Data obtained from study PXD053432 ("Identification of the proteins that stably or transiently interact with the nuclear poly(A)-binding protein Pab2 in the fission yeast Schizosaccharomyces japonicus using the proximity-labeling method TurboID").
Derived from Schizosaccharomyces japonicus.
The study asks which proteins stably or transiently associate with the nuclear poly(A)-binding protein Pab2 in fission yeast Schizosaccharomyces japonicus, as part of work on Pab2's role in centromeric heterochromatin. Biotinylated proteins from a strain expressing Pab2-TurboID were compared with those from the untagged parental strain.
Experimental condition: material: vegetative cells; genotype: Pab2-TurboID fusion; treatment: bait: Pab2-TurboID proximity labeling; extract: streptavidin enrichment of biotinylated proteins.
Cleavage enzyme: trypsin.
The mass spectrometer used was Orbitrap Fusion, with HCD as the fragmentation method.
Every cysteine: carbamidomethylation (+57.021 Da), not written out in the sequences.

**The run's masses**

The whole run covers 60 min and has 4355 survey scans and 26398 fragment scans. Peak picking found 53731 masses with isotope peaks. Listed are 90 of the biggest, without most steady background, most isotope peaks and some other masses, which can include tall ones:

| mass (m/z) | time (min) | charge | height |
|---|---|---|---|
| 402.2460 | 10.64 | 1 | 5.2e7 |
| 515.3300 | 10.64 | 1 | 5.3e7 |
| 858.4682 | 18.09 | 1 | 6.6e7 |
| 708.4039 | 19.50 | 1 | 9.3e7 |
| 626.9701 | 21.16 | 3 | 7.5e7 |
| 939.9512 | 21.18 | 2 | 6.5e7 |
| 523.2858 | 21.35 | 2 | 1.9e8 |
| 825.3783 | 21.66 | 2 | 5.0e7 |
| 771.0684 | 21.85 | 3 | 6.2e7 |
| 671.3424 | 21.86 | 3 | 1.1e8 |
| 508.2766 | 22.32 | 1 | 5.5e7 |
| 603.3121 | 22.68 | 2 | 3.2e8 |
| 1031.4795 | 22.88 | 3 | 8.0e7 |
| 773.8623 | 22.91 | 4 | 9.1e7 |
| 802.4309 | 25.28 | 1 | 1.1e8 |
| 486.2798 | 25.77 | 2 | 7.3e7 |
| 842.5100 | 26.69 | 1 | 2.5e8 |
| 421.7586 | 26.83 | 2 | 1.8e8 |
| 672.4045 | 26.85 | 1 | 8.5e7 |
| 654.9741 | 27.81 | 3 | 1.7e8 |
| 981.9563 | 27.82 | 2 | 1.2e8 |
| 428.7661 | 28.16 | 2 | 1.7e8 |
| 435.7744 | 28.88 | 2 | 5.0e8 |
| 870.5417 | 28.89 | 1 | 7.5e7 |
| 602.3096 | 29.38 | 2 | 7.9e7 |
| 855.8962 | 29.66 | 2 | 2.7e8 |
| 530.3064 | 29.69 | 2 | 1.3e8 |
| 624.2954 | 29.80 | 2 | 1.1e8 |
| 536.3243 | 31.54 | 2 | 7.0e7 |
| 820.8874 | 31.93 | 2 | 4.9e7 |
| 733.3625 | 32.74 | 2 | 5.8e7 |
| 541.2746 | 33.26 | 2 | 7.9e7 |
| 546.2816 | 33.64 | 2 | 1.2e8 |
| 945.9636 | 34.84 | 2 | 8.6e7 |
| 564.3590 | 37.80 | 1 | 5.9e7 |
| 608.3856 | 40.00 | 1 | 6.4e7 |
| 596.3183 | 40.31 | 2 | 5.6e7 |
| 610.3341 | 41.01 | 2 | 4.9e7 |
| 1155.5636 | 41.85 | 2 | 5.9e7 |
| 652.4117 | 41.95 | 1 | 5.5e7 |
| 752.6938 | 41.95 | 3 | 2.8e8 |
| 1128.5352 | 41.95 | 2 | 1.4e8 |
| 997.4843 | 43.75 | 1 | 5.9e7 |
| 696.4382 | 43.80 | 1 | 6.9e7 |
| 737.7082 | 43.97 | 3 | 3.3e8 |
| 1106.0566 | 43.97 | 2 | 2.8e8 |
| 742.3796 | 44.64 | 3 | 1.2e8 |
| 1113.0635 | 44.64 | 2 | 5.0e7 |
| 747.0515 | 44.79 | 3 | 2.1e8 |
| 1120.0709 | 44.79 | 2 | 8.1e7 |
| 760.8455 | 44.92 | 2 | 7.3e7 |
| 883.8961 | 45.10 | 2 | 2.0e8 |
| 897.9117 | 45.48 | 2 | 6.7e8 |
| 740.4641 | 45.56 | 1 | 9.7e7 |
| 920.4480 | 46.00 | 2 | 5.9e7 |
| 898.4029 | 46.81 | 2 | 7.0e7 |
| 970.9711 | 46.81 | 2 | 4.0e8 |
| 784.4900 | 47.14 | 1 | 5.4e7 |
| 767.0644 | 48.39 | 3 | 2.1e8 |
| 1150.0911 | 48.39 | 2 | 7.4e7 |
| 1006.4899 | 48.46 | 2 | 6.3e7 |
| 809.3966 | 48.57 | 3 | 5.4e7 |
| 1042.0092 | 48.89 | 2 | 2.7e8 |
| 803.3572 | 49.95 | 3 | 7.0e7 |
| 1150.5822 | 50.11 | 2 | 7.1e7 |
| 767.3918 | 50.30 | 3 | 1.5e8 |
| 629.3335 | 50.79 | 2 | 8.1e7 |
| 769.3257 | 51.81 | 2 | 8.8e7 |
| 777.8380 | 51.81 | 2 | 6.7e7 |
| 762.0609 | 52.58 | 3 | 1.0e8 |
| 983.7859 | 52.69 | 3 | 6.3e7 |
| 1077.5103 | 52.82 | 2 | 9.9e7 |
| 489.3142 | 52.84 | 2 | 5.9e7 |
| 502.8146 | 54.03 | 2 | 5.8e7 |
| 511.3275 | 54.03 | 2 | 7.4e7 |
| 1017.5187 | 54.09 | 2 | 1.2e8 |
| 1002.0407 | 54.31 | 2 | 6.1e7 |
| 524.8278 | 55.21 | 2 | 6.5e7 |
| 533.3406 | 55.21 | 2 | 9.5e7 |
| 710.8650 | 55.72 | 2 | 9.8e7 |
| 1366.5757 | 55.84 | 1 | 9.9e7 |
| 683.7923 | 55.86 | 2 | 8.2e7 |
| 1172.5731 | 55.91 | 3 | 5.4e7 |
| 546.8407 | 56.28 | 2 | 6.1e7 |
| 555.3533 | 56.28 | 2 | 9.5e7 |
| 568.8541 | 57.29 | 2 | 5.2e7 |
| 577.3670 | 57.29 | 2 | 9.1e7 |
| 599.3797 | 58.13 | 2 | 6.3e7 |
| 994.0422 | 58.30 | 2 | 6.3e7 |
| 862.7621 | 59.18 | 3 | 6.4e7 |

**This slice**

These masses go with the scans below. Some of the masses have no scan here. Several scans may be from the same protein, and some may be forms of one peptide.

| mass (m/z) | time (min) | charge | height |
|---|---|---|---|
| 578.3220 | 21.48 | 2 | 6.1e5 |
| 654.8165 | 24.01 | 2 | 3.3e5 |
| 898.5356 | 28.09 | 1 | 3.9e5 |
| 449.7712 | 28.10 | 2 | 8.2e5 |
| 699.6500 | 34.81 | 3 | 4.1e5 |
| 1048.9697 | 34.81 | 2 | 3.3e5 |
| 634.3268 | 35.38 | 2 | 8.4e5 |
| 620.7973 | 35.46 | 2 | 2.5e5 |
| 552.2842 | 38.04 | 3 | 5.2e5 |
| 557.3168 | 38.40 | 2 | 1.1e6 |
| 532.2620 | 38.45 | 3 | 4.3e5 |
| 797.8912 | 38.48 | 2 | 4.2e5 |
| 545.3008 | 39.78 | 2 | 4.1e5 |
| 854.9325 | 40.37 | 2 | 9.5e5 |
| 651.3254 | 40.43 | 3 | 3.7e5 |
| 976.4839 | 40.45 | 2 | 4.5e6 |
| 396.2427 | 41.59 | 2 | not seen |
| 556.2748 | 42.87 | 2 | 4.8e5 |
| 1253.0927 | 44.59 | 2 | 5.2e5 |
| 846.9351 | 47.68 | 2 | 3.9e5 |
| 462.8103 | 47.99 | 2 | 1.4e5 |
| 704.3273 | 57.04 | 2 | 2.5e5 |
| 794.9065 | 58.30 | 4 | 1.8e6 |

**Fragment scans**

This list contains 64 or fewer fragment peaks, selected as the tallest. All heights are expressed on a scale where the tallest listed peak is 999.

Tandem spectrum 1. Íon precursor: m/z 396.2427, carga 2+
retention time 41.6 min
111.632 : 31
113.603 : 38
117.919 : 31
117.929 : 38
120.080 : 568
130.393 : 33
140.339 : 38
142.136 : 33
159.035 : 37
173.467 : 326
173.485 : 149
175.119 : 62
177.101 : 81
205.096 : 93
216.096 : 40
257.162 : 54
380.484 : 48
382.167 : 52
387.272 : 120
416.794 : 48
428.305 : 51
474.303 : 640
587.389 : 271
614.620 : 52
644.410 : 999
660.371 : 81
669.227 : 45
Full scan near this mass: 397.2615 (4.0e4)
Assigned peaks: 644.41 is y(6), 120.08 is Imm-F, 587.39 is y(5), 205.10 is b(2), 177.10 is a(2), 175.12 is y(1), 257.16 is y(2)-17
Interpretation: FGVLTVR (0.30)
Protein: But2 family protein (SJAG_00110, B6JXH1), if the peptide is right

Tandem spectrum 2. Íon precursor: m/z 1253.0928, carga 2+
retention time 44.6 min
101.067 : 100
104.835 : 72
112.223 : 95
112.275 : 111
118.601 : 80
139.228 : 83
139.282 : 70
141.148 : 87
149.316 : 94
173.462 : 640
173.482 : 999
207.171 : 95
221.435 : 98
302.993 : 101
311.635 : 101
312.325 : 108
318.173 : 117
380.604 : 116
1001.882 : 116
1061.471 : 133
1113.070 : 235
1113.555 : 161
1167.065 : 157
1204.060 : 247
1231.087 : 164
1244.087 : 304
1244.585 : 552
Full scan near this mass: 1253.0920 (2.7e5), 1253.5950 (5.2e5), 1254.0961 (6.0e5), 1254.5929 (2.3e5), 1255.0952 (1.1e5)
Assigned peaks: none made
Interpretation: unknown

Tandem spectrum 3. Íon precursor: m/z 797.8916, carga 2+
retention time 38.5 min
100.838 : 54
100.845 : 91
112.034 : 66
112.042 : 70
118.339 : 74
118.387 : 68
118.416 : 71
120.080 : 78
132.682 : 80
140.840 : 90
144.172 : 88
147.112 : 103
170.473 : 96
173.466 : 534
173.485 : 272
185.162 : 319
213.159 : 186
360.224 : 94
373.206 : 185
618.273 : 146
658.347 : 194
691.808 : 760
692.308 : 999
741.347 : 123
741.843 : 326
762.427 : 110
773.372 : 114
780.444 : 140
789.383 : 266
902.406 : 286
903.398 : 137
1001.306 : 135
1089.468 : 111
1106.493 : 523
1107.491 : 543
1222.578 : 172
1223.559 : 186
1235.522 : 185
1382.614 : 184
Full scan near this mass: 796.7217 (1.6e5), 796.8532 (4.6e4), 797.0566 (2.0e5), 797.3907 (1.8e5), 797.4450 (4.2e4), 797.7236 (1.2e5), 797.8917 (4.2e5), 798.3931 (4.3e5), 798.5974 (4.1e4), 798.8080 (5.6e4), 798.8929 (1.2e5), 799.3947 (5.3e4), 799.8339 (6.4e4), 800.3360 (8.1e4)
Assigned peaks: 692.31 is y(11)^2+i, 691.81 is y(11)^2, 1107.49 is y(9)+i, 1106.49 is y(9), 185.16 is a(2), 902.41 is y(7), 789.38 is p-17^2, 658.35 is y(5), 213.16 is b(2), 373.21 is y(3), 1382.61 is y(11), 1222.58 is b(10), 618.27 is y(10)^2, 741.35 is y(12)^2, 773.37 is y(6), 1089.47 is y(9)-17, 147.11 is y(1), 360.22 is b(3), 120.08 is Imm-F
Interpretation: LVFEGFEDREPEK (0.99)
Protein: Cofactor for methionyl-and glutamyl-tRNA synthetase (asc1, B6K1Z9)

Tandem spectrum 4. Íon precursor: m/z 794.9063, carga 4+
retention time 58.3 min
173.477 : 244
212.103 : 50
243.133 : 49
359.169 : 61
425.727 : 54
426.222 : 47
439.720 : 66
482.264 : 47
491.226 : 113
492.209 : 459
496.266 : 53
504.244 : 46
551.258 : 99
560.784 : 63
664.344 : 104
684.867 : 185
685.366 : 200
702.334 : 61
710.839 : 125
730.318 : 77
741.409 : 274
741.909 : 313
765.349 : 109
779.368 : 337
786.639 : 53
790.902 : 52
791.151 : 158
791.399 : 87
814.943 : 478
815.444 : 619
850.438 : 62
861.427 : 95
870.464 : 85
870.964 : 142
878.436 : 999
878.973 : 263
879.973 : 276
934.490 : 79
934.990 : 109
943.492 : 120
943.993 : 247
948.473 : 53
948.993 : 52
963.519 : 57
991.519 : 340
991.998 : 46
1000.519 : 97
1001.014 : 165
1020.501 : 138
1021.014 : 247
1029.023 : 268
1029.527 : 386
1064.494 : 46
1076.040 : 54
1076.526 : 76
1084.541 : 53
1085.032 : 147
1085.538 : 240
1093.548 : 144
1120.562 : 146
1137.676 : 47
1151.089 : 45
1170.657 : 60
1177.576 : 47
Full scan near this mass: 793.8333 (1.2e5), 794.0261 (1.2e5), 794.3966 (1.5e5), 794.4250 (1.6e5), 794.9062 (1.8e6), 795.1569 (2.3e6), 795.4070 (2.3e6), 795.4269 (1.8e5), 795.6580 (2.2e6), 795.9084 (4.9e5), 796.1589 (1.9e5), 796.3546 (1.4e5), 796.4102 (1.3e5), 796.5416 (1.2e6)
Assigned peaks: none made
Interpretation: no confident match

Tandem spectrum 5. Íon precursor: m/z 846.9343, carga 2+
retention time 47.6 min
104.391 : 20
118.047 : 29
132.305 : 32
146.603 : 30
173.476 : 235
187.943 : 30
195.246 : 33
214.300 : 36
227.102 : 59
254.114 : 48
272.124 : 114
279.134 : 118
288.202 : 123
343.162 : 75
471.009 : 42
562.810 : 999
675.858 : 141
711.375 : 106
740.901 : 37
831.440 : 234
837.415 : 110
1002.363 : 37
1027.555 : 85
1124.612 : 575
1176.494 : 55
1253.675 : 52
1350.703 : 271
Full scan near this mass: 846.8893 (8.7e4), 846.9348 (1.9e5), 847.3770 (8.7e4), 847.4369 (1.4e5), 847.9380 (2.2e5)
Assigned peaks: 562.81 is y(10)^2, 1124.61 is y(10), 1350.70 is y(12), 831.44 is y(7), 675.86 is y(12)^2, 288.20 is y(2), 272.12 is b(3), 711.38 is y(13)^2, 1027.56 is y(9), 343.16 is b(4), 227.10 is internal PE, 254.11 is b(3)-18
Interpretation: EAAAPEPPVPSMIDLR (0.90)
Protein: Cofactor for methionyl-and glutamyl-tRNA synthetase (asc1, B6K1Z9)

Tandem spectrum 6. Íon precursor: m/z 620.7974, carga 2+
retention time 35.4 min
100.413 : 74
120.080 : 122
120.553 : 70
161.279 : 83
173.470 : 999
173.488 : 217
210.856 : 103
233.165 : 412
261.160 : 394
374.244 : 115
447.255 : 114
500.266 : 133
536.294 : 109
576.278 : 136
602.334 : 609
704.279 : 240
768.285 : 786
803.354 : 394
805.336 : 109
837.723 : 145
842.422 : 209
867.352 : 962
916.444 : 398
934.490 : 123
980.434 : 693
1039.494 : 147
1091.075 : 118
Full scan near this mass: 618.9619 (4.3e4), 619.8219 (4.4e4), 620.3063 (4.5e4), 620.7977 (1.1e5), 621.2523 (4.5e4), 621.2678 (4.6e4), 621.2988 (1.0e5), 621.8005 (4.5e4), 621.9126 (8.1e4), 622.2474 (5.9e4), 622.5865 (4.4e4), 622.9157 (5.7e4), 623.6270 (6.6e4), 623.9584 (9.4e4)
Assigned peaks: 867.35 is y(7), 768.29 is y(6), 980.43 is y(8), 602.33 is b(5)-18, 233.17 is a(2), 916.44 is y(8)-64, 803.35 is y(7)-64, 261.16 is b(2), 120.08 is Imm-F, 374.24 is b(3)
Interpretation: FLIVM(+15.99)DDESR (0.90)
Protein: 3,4-dihydroxy-2-butanone 4-phosphate synthase (rib3, B6JVR4)

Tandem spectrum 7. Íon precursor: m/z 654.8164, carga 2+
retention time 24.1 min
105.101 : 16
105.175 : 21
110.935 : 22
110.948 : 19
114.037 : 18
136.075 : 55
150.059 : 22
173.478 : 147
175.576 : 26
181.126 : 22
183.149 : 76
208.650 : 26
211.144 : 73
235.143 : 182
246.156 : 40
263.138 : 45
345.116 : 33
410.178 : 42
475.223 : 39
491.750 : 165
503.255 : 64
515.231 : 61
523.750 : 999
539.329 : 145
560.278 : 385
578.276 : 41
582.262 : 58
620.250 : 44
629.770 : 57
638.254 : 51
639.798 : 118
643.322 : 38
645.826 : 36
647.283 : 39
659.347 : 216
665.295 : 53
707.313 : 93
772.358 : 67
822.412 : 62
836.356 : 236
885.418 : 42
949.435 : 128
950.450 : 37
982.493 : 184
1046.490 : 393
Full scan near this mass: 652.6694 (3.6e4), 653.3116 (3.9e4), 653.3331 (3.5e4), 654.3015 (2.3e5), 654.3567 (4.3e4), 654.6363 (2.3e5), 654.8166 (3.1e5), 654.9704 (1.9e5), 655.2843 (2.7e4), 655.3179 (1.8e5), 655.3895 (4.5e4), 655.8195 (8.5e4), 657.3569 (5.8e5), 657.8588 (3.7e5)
Assigned peaks: 523.75 is y(8)^2, 1046.49 is y(8), 836.36 is y(6), 982.49 is y(8)-64, 235.14 is a(2), 491.75 is y(8)-64^2, 949.44 is y(7), 707.31 is y(5), 183.15 is internal PL-28, 211.14 is internal PL, 772.36 is y(6)-64, 515.23 is y(8)-17^2, 136.08 is Imm-Y, 263.14 is b(2), 578.28 is y(4), 475.22 is y(7)^2
Interpretation: YVPLEEM(+15.99)QQR (0.99)
Protein: Cofactor for methionyl-and glutamyl-tRNA synthetase (asc1, B6K1Z9)

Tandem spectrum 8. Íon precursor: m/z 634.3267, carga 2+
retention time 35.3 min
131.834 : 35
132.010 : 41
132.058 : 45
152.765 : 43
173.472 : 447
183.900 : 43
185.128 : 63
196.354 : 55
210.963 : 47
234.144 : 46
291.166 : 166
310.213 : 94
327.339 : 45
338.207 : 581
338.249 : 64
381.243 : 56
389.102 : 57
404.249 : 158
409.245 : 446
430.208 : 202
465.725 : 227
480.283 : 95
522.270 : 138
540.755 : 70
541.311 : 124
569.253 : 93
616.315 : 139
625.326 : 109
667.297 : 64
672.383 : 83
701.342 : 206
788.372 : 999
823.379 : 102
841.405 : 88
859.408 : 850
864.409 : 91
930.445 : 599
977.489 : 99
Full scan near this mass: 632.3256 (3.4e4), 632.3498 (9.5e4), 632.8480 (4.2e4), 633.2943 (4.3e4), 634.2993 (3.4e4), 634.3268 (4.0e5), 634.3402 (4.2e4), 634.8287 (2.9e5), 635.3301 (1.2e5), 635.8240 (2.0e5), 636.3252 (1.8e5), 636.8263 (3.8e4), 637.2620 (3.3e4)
Assigned peaks: 788.37 is y(7), 859.41 is y(8), 930.45 is y(9), 338.21 is b(3), 409.25 is b(4), 465.73 is y(9)^2, 701.34 is y(6), 430.21 is y(8)^2, 291.17 is y(3), 404.25 is y(4), 522.27 is y(10)^2, 541.31 is y(5), 625.33 is p-18^2, 977.49 is b(9), 480.28 is b(5), 310.21 is a(3), 864.41 is b(8), 841.41 is y(8)-18, 185.13 is internal LA, 234.14 is y(2)
Interpretation: (-17.03)-QLLAASCHIGSK (0.99)
Protein: Small ribosomal subunit protein uS2C (rps0c, B6K2L2) (or a close relative)

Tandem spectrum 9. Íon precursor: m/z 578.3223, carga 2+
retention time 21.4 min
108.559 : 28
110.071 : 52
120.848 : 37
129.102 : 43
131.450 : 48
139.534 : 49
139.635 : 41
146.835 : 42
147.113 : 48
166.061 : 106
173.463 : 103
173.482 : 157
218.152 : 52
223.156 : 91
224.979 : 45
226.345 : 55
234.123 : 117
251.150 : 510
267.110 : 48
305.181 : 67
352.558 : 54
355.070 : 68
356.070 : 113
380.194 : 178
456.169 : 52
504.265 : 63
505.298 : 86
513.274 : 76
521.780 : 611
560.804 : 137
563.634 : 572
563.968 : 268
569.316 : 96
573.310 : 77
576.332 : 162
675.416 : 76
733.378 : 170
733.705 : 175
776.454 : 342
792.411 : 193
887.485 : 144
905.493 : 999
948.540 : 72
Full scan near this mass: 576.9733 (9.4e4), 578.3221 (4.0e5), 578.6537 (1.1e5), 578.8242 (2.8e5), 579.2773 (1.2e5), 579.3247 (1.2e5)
Assigned peaks: 905.49 is y(9), 521.78 is y(10)^2, 251.15 is b(2), 776.45 is y(8), 380.19 is b(3), 576.33 is y(6), 887.49 is y(9)-18, 569.32 is p-18^2, 223.16 is a(2), 505.30 is y(5), 305.18 is y(3), 218.15 is y(2), 110.07 is Imm-H, 267.11 is internal HE, 147.11 is y(1), 129.10 is y(1)-18
Interpretation: LHETVASLSAK (0.99)
Protein: Cofactor for methionyl-and glutamyl-tRNA synthetase (asc1, B6K1Z9)

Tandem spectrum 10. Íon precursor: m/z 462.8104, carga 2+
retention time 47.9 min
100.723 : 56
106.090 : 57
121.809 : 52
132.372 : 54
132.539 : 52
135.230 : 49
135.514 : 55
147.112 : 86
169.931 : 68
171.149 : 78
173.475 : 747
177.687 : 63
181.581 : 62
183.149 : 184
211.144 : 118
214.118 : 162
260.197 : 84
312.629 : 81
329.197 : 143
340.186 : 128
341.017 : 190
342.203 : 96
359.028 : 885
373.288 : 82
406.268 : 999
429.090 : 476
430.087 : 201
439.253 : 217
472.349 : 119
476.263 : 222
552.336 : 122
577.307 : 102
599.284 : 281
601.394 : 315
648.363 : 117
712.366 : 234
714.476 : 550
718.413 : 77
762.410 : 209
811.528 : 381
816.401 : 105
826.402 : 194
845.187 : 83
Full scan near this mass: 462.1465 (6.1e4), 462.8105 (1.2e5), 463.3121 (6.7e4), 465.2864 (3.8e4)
Assigned peaks: 406.27 is y(7)^2, 714.48 is y(6), 811.53 is y(7), 601.39 is y(5), 439.25 is internal PLEV, 183.15 is a(2), 340.19 is internal PLE, 552.34 is b(5), 472.35 is y(4), 211.14 is b(2), 342.20 is internal LEV, 147.11 is y(1), 260.20 is y(2)
Interpretation: LPLEVILK (0.99)
Protein: GFO/IDH/MocA family oxidoreductase (SJAG_02191, B6K1S9)

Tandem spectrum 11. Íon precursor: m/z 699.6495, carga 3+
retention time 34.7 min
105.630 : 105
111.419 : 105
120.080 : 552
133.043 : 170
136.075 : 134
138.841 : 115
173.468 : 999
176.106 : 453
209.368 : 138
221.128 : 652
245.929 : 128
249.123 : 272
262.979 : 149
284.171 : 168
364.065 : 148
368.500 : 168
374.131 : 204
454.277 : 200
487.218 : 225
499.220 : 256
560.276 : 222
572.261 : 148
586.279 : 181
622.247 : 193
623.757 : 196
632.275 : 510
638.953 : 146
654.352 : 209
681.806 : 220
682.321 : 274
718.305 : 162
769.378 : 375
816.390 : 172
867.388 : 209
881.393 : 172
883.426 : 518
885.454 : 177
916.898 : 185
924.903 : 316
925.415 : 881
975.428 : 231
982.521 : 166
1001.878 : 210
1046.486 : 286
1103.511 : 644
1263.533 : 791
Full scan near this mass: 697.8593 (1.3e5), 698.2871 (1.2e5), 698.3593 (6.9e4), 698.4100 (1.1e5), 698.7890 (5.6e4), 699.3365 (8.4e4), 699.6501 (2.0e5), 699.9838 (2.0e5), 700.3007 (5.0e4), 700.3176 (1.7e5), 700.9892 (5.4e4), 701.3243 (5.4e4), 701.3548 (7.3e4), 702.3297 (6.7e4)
Assigned peaks: 1263.53 is y(11), 221.13 is a(2), 1103.51 is y(10), 120.08 is Imm-F, 883.43 is y(8), 632.28 is y(11)^2, 769.38 is y(7), 924.90 is y(17)^2, 1046.49 is y(9), 249.12 is b(2), 975.43 is y(18)^2, 681.81 is y(12)^2, 654.35 is y(6), 374.13 is internal SGND, 454.28 is y(4), 623.76 is y(11)-17^2, 622.25 is b(6), 816.39 is b(8)-18, 881.39 is y(16)^2, 133.04 is Imm-C(cam), 284.17 is y(2), 718.31 is b(7)-17, 136.08 is Imm-Y
Interpretation: FTSGNDLVCGYNDEAGLHK (0.99)
Protein: Cofactor for methionyl-and glutamyl-tRNA synthetase (asc1, B6K1Z9)

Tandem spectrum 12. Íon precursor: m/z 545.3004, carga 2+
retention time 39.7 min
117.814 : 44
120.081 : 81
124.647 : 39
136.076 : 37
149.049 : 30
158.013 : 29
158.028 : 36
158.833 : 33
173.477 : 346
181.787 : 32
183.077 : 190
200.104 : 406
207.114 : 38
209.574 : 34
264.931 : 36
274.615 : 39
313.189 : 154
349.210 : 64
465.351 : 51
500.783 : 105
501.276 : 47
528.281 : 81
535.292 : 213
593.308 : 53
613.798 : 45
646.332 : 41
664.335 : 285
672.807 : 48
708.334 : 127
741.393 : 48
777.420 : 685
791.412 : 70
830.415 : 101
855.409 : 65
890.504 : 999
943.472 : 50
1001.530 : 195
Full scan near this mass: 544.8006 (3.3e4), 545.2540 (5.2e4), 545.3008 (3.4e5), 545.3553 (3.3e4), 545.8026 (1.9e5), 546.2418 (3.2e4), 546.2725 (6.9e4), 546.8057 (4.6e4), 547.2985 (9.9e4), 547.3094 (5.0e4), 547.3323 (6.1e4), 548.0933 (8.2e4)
Assigned peaks: 890.50 is y(7), 777.42 is y(6), 200.10 is b(2), 664.34 is y(5), 535.29 is y(4), 1001.53 is y(8)-17, 183.08 is b(2)-17, 313.19 is b(3), 500.78 is y(8)-18^2, 349.21 is y(3), 741.39 is b(6), 501.28 is y(8)-17^2, 646.33 is y(5)-18
Interpretation: AQILEWTTK (0.99)
Protein: Cofactor for methionyl-and glutamyl-tRNA synthetase (asc1, B6K1Z9)

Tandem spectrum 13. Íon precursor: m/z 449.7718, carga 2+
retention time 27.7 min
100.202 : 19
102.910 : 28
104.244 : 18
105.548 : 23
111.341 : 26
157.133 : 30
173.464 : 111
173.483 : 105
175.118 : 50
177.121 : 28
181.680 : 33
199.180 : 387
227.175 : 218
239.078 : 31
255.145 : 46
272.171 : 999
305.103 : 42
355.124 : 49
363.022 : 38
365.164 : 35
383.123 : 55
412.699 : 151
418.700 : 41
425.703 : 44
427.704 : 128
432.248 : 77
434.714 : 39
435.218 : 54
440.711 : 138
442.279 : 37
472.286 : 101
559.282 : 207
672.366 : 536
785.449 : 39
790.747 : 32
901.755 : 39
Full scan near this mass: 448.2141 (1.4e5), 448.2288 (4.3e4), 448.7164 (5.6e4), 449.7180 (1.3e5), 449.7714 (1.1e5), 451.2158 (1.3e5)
Assigned peaks: 272.17 is y(2), 672.37 is y(6), 199.18 is a(2), 227.18 is b(2), 559.28 is y(5), 175.12 is y(1), 255.15 is y(2)-17, 785.45 is y(7)
Interpretation: LIIATDPR (0.99)
Protein: Small ribosomal subunit protein uS2C (rps0c, B6K2L2) (or a close relative)

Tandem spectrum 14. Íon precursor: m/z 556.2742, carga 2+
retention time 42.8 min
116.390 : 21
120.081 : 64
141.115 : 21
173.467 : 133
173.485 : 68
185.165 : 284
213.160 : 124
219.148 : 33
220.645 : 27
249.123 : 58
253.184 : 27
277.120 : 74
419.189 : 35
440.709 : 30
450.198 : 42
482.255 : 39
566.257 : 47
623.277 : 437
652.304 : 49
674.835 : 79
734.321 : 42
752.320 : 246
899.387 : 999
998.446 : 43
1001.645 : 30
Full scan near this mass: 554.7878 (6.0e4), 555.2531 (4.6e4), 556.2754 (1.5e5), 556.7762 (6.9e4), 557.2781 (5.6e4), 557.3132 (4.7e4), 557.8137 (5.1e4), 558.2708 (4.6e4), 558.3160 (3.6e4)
Relative to scan 3, this peptide measures about 483.23 Da lighter. Recurring here: scan 3's b(2). Shifted by that mass, divided by the ion's charge: scan 3's y(11) to 899.39 (y(7) here), y(11)^2 to 450.20 (y(7)^2 here).
Assigned peaks: 899.39 is y(7), 623.28 is y(5), 185.17 is a(2), 752.32 is y(6), 213.16 is b(2), 277.12 is internal FE, 120.08 is Imm-F, 249.12 is internal FE-28, 566.26 is y(4), 450.20 is y(7)^2, 419.19 is y(3)
Interpretation: LVFEGFEDR (0.99)
Protein: Cofactor for methionyl-and glutamyl-tRNA synthetase (asc1, B6K1Z9)

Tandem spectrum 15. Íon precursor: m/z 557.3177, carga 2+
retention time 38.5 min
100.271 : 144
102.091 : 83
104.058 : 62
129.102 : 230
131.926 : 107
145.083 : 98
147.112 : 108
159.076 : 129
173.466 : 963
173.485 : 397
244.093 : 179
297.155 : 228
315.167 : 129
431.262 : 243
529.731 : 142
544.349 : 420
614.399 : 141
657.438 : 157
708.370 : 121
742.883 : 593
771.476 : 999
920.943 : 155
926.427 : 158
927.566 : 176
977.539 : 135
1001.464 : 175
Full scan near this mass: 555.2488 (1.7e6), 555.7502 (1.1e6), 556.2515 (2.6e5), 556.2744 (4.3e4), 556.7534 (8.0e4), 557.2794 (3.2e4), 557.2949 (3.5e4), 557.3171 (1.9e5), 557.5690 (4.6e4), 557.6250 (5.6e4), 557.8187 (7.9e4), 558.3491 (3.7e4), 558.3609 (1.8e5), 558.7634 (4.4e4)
Assigned peaks: 771.48 is y(7), 544.35 is y(5), 431.26 is y(4), 129.10 is y(1)-18, 244.09 is b(3), 927.57 is y(9), 657.44 is y(6), 159.08 is a(2), 147.11 is y(1)
Interpretation: ADGVNIINIGK (0.99)
Protein: Small ribosomal subunit protein uS2C (rps0c, B6K2L2) (or a close relative)

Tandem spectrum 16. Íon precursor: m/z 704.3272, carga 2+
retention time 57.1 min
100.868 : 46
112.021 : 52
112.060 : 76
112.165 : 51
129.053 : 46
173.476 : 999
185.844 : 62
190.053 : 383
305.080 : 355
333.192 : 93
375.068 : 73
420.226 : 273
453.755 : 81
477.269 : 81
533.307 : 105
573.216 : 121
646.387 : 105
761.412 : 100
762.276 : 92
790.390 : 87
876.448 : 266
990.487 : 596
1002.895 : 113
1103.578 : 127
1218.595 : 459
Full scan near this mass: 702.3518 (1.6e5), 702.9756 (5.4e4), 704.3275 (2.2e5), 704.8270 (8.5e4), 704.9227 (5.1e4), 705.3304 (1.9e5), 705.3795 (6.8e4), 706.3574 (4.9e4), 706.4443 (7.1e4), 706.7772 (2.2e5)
Assigned peaks: 990.49 is y(8), 1218.60 is y(10), 190.05 is b(1), 305.08 is b(2), 420.23 is y(3), 876.45 is y(7), 1103.58 is y(9), 646.39 is y(5), 533.31 is y(4), 761.41 is y(6), 333.19 is y(2), 762.28 is b(6)
Interpretation: (+42.01)-M(+15.99)DLNDDLLSWK (0.99)
Protein: RNA-binding protein Cip1 (cip1, B6K6P8)

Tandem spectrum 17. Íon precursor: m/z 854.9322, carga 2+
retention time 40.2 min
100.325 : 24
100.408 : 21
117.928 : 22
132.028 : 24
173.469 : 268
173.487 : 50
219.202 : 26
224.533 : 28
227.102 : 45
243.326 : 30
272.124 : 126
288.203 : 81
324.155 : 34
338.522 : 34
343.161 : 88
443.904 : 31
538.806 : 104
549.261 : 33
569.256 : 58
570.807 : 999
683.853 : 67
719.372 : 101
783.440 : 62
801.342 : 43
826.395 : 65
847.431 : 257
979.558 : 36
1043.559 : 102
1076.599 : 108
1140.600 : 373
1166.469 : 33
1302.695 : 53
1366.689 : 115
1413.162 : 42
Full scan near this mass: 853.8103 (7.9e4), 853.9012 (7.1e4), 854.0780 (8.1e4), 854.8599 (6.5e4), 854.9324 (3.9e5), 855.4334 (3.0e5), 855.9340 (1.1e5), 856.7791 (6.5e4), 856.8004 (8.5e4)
Relative to scan 5, the neutral mass is about 16.00 Da heavier. Recurring here: that scan's b(3), b(4) and y(2). Shifted by that mass, divided by the ion's charge: that scan's y(7) to 847.43, y(9) to 1043.56, y(10) to 1140.60, y(10)^2 to 570.81, y(12) to 1366.69.
Assigned peaks: 570.81 is y(10)^2, 1140.60 is y(10), 847.43 is y(7), 272.12 is b(3), 1366.69 is y(12), 538.81 is y(10)-64^2, 1043.56 is y(9), 719.37 is y(13)^2, 343.16 is b(4), 288.20 is y(2), 683.85 is y(12)^2, 783.44 is y(7)-64, 569.26 is b(6), 1302.70 is y(12)-64, 227.10 is internal PE, 979.56 is y(9)-64, 324.16 is internal PEP
Interpretation: EAAAPEPPVPSM(+15.99)IDLR (0.90)
Protein: Cofactor for methionyl-and glutamyl-tRNA synthetase (asc1, B6K1Z9)

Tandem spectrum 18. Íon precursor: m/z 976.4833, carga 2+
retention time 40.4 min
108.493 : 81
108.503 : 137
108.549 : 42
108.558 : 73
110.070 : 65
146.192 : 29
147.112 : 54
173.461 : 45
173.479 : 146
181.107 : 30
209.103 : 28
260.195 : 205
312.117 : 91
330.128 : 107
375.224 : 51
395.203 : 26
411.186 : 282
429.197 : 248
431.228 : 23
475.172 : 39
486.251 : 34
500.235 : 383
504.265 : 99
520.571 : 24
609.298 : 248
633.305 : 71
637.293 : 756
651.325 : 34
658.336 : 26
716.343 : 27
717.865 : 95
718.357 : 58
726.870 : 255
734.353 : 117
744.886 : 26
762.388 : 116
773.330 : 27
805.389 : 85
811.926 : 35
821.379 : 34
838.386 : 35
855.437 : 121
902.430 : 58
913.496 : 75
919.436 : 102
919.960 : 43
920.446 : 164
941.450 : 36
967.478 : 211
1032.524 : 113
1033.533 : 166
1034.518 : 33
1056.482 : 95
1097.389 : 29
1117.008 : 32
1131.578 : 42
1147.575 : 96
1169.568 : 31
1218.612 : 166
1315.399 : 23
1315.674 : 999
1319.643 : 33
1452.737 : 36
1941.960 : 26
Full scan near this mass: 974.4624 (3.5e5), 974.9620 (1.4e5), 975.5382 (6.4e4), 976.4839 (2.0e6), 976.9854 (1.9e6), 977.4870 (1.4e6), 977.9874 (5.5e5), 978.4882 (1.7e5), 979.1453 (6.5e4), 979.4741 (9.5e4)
Assigned peaks: 1315.67 is y(12), 637.29 is b(6), 500.24 is b(5), 411.19 is b(4)-18, 726.87 is y(13)^2, 429.20 is b(4), 609.30 is a(6), 967.48 is p-18^2, 260.20 is y(2), 1033.53 is b(10), 1218.61 is b(12), 920.45 is b(9), 855.44 is y(16)^2, 734.35 is b(7), 762.39 is y(14)^2, 1032.52 is y(9), 330.13 is b(3), 919.44 is y(8), 504.27 is y(4), 1147.58 is b(11), 717.87 is y(13)-18^2, 312.12 is b(3)-18, 805.39 is y(7), 633.31 is y(5), 110.07 is Imm-H, 902.43 is b(9)-18, 718.36 is y(13)-17^2, 147.11 is y(1), 375.22 is y(3), 919.96 is y(17)^2, 1131.58 is y(10), 1452.74 is y(13), 811.93 is y(15)^2, 486.25 is y(4)-18, 821.38 is b(8), 651.33 is b(13)-18^2, 181.11 is internal AH-28, 209.10 is internal AH, 716.34 is b(7)-18, 658.34 is y(12)^2, 395.20 is internal SVAH
Interpretation: (+42.01)-AESVAHPSVLNATEEDIK (0.99)
Protein: Small ribosomal subunit protein uS2C (rps0c, B6K2L2) (or a close relative)

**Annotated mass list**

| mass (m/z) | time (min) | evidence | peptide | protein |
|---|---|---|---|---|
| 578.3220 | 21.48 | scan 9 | LHETVASLSAK | asc1 |
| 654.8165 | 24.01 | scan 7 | YVPLEEM(+15.99)QQR | asc1 |
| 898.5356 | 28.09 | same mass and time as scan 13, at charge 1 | LIIATDPR | rps0c (or a close relative) |
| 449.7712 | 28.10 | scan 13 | LIIATDPR | rps0c (or a close relative) |
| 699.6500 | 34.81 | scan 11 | FTSGNDLVCGYNDEAGLHK | asc1 |
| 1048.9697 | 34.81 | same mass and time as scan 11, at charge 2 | FTSGNDLVCGYNDEAGLHK | asc1 |
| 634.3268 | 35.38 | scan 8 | (-17.03)-QLLAASCHIGSK | rps0c (or a close relative) |
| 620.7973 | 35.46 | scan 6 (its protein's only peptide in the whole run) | FLIVM(+15.99)DDESR | rib3 (rests on one peptide) |
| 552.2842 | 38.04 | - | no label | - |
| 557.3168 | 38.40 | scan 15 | ADGVNIINIGK | rps0c (or a close relative) |
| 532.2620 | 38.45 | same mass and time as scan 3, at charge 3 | LVFEGFEDREPEK | asc1 |
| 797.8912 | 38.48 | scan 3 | LVFEGFEDREPEK | asc1 |
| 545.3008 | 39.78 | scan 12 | AQILEWTTK | asc1 |
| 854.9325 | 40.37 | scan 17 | EAAAPEPPVPSM(+15.99)IDLR | asc1 |
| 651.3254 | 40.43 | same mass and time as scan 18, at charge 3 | (+42.01)-AESVAHPSVLNATEEDIK | rps0c (or a close relative) |
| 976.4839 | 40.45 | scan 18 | (+42.01)-AESVAHPSVLNATEEDIK | rps0c (or a close relative) |
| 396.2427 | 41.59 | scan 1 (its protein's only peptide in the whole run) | FGVLTVR (only a guess) | But2 family protein (B6JXH1), if the peptide is right (rests on one peptide) |
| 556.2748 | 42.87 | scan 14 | LVFEGFEDR | asc1 |
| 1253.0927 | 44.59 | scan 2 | no label | - |
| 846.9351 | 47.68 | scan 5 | EAAAPEPPVPSMIDLR | asc1 |
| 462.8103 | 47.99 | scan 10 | LPLEVILK | GFO/IDH/MocA family oxidoreductase (B6K1S9) |
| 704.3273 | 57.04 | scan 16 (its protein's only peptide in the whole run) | (+42.01)-M(+15.99)DLNDDLLSWK | cip1 (rests on one peptide) |
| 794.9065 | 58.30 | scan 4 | no label | - |

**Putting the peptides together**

- Scans 3, 5, 7, 9, 11, 12, 14 and 17: 7 peptides of Cofactor for methionyl-and glutamyl-tRNA synthetase (asc1, B6K1Z9). These scans cover residues 50-58, 100-110, 223-238, 277-286, 334-346 and 362-380 of its 403 residues.
- Scans 8, 13, 15 and 18: 4 peptides of Small ribosomal subunit protein uS2C (rps0c, B6K2L2). These scans cover residues 2-31, 46-56 and 124-131 of its 289 residues. Each could also come from a close relative.